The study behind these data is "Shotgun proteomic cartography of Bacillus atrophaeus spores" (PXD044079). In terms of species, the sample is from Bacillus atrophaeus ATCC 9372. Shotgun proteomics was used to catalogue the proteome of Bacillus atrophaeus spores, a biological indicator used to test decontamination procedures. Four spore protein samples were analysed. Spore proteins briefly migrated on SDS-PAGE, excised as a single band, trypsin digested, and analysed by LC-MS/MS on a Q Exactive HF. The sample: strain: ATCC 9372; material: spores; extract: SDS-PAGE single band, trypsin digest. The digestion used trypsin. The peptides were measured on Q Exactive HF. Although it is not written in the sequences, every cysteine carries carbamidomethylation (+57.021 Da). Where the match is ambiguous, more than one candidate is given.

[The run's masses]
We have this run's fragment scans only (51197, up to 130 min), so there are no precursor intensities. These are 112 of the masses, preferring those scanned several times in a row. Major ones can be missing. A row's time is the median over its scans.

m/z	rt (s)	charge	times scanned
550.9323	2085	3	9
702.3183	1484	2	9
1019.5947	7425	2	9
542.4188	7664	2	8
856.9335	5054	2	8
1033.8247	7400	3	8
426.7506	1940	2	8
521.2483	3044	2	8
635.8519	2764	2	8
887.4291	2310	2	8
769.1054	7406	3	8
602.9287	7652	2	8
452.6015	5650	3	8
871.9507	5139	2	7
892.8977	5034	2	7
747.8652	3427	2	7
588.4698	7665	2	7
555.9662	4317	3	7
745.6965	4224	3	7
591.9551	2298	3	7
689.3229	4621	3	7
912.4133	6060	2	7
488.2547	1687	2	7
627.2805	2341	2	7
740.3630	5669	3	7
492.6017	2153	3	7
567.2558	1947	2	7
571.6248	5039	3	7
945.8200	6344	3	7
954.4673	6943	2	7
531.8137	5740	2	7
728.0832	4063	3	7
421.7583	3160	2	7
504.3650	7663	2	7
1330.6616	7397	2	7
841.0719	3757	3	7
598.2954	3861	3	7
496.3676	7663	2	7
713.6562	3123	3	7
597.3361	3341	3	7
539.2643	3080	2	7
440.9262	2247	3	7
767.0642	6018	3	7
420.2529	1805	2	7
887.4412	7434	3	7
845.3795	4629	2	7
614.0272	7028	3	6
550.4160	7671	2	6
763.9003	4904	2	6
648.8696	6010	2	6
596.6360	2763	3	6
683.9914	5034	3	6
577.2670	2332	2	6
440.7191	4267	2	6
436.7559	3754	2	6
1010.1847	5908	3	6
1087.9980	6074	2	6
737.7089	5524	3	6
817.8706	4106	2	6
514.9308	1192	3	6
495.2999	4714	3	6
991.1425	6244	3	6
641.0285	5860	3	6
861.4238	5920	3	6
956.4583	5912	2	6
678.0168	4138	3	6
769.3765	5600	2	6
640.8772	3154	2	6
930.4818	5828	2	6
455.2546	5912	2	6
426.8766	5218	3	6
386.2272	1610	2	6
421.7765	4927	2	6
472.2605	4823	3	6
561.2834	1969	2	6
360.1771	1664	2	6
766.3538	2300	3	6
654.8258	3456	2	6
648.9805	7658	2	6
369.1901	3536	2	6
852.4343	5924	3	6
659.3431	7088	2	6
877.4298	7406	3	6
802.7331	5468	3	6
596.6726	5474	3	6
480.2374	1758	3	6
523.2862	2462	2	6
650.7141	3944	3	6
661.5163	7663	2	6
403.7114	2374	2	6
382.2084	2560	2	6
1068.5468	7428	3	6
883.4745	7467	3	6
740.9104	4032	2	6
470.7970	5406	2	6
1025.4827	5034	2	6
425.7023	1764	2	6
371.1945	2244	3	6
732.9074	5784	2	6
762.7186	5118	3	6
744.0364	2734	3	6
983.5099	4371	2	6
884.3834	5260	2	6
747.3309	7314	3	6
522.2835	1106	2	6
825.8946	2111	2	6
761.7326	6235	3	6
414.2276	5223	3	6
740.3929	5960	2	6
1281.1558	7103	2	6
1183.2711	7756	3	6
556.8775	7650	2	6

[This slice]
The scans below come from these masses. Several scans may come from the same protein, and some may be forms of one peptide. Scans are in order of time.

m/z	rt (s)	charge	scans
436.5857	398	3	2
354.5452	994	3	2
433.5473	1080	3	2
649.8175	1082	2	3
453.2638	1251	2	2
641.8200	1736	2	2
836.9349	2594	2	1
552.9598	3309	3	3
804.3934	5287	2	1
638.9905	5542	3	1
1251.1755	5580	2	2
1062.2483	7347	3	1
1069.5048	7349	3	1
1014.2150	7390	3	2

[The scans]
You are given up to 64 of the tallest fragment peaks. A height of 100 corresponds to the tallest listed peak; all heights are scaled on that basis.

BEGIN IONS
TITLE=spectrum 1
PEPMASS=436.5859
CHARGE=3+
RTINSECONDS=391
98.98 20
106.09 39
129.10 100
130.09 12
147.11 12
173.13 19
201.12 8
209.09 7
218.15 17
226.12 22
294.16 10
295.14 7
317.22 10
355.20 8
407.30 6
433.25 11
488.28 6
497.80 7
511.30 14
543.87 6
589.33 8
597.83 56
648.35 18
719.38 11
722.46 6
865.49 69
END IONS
Candidate: LSNKPEKGHVAK
Est. probability: 0.99
Protein: Large ribosomal subunit protein uL3 (rplC, A0ABN3ZFE3)
What each peak is:
129.10  y1-18
130.09  y1-17
147.11  y1
173.13  a2
201.12  b2
218.15  y2
294.16  internal-GHV
317.22  y3
355.20  internal-KPE
433.25  y8(2+)
488.28  y9-18(2+)
511.30  y5
597.83  y11(2+)
648.35  internal-PEKGHV
865.49  y8

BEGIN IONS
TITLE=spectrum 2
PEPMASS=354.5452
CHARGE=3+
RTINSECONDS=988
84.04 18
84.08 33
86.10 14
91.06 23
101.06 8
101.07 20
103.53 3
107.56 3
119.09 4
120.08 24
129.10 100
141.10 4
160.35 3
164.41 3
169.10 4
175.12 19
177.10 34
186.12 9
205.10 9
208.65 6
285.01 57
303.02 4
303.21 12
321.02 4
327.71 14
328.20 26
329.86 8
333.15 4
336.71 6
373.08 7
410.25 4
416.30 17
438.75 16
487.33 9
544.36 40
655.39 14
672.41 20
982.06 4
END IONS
Candidate: GKGFQGAIKR
Est. probability: 0.99
Protein: Large ribosomal subunit protein uL3 (rplC, A0ABN3ZFE3)
What each peak is:
84.04  Imm-Q-17
84.08  Imm-K-17
86.10  Imm-L/I
101.07  Imm-Q
120.08  Imm-F
169.10  b2-17
175.12  y1
186.12  b2
208.65  y3(2+)
303.21  y2
328.20  y6-17(2+)
333.15  internal-GFQ
336.71  y6(2+)
410.25  y7(2+)
416.30  y3
438.75  y8(2+)
487.33  y4
544.36  y5
655.39  y6-17
672.41  y6

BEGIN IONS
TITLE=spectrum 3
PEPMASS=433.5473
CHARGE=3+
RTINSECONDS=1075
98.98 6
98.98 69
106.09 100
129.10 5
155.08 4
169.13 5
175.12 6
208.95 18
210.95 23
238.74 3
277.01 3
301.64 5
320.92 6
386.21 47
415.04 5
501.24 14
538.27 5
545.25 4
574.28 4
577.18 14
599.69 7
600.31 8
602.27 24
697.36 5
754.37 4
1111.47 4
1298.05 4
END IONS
Candidate: RPGSM(ox)GPVDPNR
Est. probability: 0.99
Protein: Large ribosomal subunit protein uL3 (rplC, A0ABN3ZFE3)
What each peak is:
175.12  y1
301.64  b6(2+)
386.21  y3
501.24  y4
538.27  b6-64
545.25  b5
600.31  y5
602.27  b6
697.36  y6

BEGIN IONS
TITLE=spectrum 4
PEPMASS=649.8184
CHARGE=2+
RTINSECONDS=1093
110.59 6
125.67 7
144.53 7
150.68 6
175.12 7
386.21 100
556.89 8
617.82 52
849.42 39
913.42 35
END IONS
Candidate: RPGSM(ox)GPVDPNR
Est. probability: 0.60
Protein: Large ribosomal subunit protein uL3 (rplC, A0ABN3ZFE3), if the peptide is right
What each peak is:
175.12  y1
386.21  y3
617.82  precursor-64(2+)
849.42  b9-64
913.42  b9

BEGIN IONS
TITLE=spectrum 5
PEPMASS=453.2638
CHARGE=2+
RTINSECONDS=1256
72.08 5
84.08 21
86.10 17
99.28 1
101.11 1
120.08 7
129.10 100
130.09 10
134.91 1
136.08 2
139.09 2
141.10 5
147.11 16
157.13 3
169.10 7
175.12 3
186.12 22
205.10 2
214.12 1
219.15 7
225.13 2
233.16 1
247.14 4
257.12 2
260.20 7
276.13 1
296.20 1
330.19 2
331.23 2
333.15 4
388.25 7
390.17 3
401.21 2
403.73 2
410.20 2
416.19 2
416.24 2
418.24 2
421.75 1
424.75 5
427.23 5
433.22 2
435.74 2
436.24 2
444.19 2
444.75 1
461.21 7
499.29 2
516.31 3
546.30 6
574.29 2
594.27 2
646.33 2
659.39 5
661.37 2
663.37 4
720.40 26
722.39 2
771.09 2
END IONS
Relative to scan 2, the neutral mass is about 156.10 Da lighter. The peaks in common include scan 2's b2. Shifted by that mass: scan 2's y2 to 147.11 (y1 here), y3 to 260.20 (y2 here), y4 to 331.23 (y3 here), y5 to 388.25 (y4 here), y6 to 516.31 (y5 here).
Candidate: GKGFQGAIK
Est. probability: 0.99
Protein: Large ribosomal subunit protein uL3 (rplC, A0ABN3ZFE3)
What each peak is:
84.08  Imm-K-17
86.10  Imm-L/I
101.11  Imm-K
120.08  Imm-F
129.10  y1-18
130.09  y1-17
147.11  y1
169.10  b2-17
186.12  b2
225.13  b3-18
257.12  internal-QGA
260.20  y2
331.23  y3
333.15  internal-GFQ
388.25  y4
390.17  internal-GFQG
416.24  y8-17(2+)
424.75  y8(2+)
444.75  precursor-17(2+)
499.29  y5-17
516.31  y5
646.33  b7
720.40  y7

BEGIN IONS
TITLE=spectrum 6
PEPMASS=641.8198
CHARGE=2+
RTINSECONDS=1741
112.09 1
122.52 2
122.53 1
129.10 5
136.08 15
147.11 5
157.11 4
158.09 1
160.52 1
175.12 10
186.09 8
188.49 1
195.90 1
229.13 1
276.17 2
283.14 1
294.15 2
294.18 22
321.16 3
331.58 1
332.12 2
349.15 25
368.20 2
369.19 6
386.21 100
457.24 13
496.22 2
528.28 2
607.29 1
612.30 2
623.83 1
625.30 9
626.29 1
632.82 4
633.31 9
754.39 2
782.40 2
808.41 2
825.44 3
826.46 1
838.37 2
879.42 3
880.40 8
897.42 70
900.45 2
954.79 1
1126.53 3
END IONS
Candidate: RPGSMGPVDPNR
Est. probability: 0.90
Protein: Large ribosomal subunit protein uL3 (rplC, A0ABN3ZFE3)
What each peak is:
112.09  Imm-R-17
157.11  y1-18
158.09  y1-17
175.12  y1
368.20  y3-18
369.19  y3-17
386.21  y3
632.82  precursor-18(2+)
633.31  precursor-17(2+)
754.39  y7
782.40  b8
879.42  b9-18
880.40  b9-17
897.42  b9
1126.53  y11

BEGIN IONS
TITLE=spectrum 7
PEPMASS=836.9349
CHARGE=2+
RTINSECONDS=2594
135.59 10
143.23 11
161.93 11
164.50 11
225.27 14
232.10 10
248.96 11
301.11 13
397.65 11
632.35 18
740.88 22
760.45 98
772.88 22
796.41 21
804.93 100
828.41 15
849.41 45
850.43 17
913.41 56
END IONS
Candidate: RPGSM(ox)GPVDPNRVFK
Est. probability: 0.60
Protein: Large ribosomal subunit protein uL3 (rplC, A0ABN3ZFE3), if the peptide is right
What each peak is:
760.45  y6
804.93  precursor-64(2+)
828.41  precursor-17(2+)
913.41  b9

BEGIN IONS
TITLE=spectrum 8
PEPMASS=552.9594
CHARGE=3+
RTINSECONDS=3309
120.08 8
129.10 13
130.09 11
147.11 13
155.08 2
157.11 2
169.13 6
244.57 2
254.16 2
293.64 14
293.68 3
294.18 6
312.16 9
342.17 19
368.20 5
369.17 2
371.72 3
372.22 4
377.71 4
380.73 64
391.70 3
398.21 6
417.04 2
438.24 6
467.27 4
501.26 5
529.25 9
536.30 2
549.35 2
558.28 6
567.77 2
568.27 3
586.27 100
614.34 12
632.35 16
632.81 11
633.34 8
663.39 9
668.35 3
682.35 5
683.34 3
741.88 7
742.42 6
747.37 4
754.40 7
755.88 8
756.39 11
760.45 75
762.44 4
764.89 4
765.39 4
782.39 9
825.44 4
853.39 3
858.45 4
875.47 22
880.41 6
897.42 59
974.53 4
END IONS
Against scan 6, this peptide measures about 374.23 Da heavier. The peaks in common include scan 6's b8 and b9. Moved by the same mass: scan 6's y1 to 549.35 (y4 here), y3 to 760.45 (y6 here).
Candidate: RPGSMGPVDPNRVFK
Est. probability: 0.99
Protein: Large ribosomal subunit protein uL3 (rplC, A0ABN3ZFE3)
What each peak is:
120.08  Imm-F
129.10  y1-18
130.09  y1-17
147.11  y1
155.08  internal-PG
254.16  b2
293.64  b6(2+)
294.18  y2
312.16  internal-PVD
342.17  b7(2+)
368.20  internal-PNR
372.22  y6-17(2+)
380.73  y6(2+)
391.70  b8(2+)
398.21  b4
438.24  y7(2+)
467.27  internal-PNRV
501.26  a5
529.25  b5
536.30  y9(2+)
549.35  y4
558.28  a6
568.27  b6-18
586.27  b6
614.34  internal-PNRVF
632.81  b12(2+)
663.39  y5
682.35  b13(2+)
683.34  b7
741.88  y14-18(2+)
747.37  b14-17(2+)
754.40  a8
755.88  b14(2+)
756.39  b14(2+) isotope
760.45  y6
782.39  b8
858.45  y7-17
875.47  y7
880.41  b9-17
897.42  b9
974.53  y8

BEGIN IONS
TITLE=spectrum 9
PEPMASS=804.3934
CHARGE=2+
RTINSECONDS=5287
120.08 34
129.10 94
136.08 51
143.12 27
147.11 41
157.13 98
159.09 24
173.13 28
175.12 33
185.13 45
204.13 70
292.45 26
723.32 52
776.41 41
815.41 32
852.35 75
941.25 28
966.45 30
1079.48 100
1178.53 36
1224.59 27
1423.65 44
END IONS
Candidate: AIGSTVNIECDMIGK
Est. probability: 0.99
Protein: Riboflavin synthase (BATR1942_09515, A0ABM5LYC9)
What each peak is:
129.10  y1-18
147.11  y1
157.13  a2
185.13  b2
204.13  y2
723.32  y6
852.35  y7
1079.48  y9
1423.65  y13

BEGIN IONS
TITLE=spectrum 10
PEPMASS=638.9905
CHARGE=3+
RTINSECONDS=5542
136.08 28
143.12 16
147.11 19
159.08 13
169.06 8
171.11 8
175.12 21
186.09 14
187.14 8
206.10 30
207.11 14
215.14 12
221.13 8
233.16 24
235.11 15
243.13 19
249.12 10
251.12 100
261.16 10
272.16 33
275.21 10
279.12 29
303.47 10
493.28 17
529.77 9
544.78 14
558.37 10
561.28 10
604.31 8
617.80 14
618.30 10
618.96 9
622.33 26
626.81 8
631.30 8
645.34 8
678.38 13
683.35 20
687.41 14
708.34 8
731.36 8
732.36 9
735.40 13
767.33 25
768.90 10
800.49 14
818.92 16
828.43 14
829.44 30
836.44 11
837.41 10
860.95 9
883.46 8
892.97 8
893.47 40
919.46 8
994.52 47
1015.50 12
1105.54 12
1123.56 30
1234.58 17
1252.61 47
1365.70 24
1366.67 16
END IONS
Candidate: MFTGIIEETGTIESMKK
Est. probability: 0.99
Protein: Riboflavin synthase (BATR1942_09515, A0ABM5LYC9)
What each peak is:
143.12  internal-GI-28
147.11  y1
159.08  internal-TG
171.11  internal-GI
187.14  internal-TI-28
215.14  internal-TI
221.13  internal-FT-28
243.13  internal-IE
249.12  internal-FT
251.12  a2
272.16  internal-TGI
275.21  y2
279.12  b2
493.28  y4
604.31  y5-18
617.80  y11-18(2+)
618.30  y11-17(2+)
622.33  y5
626.81  y11(2+)
645.34  b6-18
683.35  y12(2+)
735.40  y6
818.92  y15(2+)
883.46  y16-18(2+)
893.47  y8
994.52  y9
1105.54  y10-18
1123.56  y10
1252.61  y11
1365.70  y12

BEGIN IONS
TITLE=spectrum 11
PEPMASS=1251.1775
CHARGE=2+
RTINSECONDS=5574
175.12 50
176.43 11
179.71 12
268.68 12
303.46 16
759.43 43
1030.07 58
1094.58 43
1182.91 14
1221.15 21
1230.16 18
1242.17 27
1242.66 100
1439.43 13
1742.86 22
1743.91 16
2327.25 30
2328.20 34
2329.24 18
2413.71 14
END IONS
Candidate: none found

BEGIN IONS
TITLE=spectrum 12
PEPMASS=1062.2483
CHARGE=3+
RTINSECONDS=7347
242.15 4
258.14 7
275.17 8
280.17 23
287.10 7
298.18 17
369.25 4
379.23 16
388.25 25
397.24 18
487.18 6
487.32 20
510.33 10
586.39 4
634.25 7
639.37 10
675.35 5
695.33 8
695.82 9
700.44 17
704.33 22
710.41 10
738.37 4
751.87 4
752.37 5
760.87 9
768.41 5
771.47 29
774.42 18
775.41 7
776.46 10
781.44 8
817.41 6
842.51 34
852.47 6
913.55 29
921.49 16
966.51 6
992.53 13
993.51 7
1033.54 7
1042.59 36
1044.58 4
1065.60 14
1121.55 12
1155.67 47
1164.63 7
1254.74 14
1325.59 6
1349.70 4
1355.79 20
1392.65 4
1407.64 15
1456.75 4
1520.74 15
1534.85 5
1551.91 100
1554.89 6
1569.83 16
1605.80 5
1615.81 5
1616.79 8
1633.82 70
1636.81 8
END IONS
Candidate: KIGM(ox)TQVFAENGDLIPVTVIEAAANVVLQK
Est. probability: 0.99
Protein: Large ribosomal subunit protein uL3 (rplC, A0ABN3ZFE3)
What each peak is:
242.15  internal-LQ
258.14  y2-17
275.17  y2
280.17  internal-PVT-18
287.10  internal-NGD
298.18  internal-PVT
388.25  y3
397.24  internal-PVTV
487.32  y4
510.33  internal-PVTVI
586.39  y5
639.37  internal-PVTVIE
675.35  b6
695.33  b13-18(2+)
695.82  b13-17(2+)
700.44  y6
704.33  b13(2+)
751.87  b14-18(2+)
752.37  b14-17(2+)
760.87  b14(2+)
771.47  y7
774.42  b7
776.46  y15(2+)
817.41  b15(2+)
842.51  y8
913.55  y9
921.49  b8
992.53  b9
1042.59  y10
1121.55  b10
1155.67  y11
1254.74  y12
1349.70  b26(2+)
1355.79  y13
1407.64  b13
1456.75  b14-64
1520.74  b14
1551.91  y15
1569.83  b15-64
1615.81  b15-18
1616.79  b15-17
1633.82  b15

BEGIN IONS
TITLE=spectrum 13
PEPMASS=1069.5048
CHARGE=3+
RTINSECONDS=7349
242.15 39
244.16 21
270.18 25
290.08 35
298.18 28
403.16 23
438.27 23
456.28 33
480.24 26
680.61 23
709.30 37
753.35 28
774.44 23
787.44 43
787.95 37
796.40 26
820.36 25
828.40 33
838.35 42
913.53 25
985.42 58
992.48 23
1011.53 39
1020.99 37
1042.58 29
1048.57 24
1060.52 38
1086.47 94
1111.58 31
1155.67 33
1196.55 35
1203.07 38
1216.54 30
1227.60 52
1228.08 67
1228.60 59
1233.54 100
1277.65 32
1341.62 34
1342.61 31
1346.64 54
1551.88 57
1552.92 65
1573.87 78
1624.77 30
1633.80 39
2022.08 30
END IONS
Candidate: unidentified

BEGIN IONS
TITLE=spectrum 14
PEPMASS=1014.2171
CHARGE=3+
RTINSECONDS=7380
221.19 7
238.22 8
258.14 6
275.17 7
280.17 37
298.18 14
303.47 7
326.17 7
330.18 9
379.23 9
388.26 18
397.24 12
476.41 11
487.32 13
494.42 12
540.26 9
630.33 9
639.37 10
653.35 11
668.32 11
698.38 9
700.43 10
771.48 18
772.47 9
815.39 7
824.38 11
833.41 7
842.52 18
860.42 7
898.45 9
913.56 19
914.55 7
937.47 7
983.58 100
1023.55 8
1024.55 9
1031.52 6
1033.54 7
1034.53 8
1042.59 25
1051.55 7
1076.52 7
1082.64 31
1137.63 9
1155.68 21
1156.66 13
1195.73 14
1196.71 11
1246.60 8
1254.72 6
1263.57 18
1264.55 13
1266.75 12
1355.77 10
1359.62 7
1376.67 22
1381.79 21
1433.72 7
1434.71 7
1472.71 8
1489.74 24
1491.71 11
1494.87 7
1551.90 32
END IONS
Against scan 12, this peptide measures about 144.09 Da lighter. Shared peaks include scan 12's y7, y8, y9, y10, y11, y12, y13 and y15. Shifted by that mass: that scan's b7 to 630.33 (b6 here), b13 to 1263.57 (b12 here), b14 to 1376.67 (b13 here), b15 to 1489.74 (b14 here).
Candidate: IGMTQVFAENGDLIPVTVIEAAANVVLQK
Est. probability: 0.99
Protein: Large ribosomal subunit protein uL3 (rplC, A0ABN3ZFE3)
What each peak is:
258.14  y2-17
275.17  y2
280.17  internal-PVT-18
298.18  internal-PVT
388.26  y3
397.24  internal-PVTV
487.32  y4
630.33  b6
700.43  y6
771.48  y7
842.52  y8
913.56  y9
1042.59  y10
1155.68  y11
1254.72  y12
1263.57  b12
1355.77  y13
1359.62  b13-17
1376.67  b13
1472.71  b14-17
1489.74  b14
1551.90  y15
Likely co-fragmented peptide: FSIEGLDALVPVLDDIIAK [z=2] - b8 833.41, y9 983.58, y10 1082.64, y11 1195.73, y13 1381.79

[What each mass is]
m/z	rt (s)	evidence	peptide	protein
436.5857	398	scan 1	LSNKPEKGHVAK	rplC
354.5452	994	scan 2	GKGFQGAIKR	rplC
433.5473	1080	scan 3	RPGSM(ox)GPVDPNR	rplC
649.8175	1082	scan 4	RPGSM(ox)GPVDPNR (uncertain)	rplC, if the peptide is right
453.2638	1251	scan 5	GKGFQGAIK	rplC
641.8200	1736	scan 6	RPGSMGPVDPNR	rplC
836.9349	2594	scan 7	RPGSM(ox)GPVDPNRVFK (uncertain)	rplC, if the peptide is right
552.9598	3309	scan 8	RPGSMGPVDPNRVFK	rplC
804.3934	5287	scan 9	AIGSTVNIECDMIGK	Riboflavin synthase (A0ABM5LYC9)
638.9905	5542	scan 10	MFTGIIEETGTIESMKK	Riboflavin synthase (A0ABM5LYC9)
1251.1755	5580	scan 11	unassigned	-
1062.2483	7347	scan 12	KIGM(ox)TQVFAENGDLIPVTVIEAAANVVLQK	rplC
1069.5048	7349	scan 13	unassigned	-
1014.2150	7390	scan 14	IGMTQVFAENGDLIPVTVIEAAANVVLQK	rplC

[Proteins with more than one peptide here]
- Scans 1, 2, 3, 5, 6, 8, 12 and 14: 7 peptides of Large ribosomal subunit protein uL3 (rplC, A0ABN3ZFE3). These scans cover residues 9-38, 60-71, 116-125 and 142-156 of its 209 residues. Scans 4 and 7 may belong here too.
- Scans 9 and 10: 2 peptides of Riboflavin synthase (BATR1942_09515, A0ABM5LYC9). These scans cover residues 1-17 and 173-187 of its 215 residues.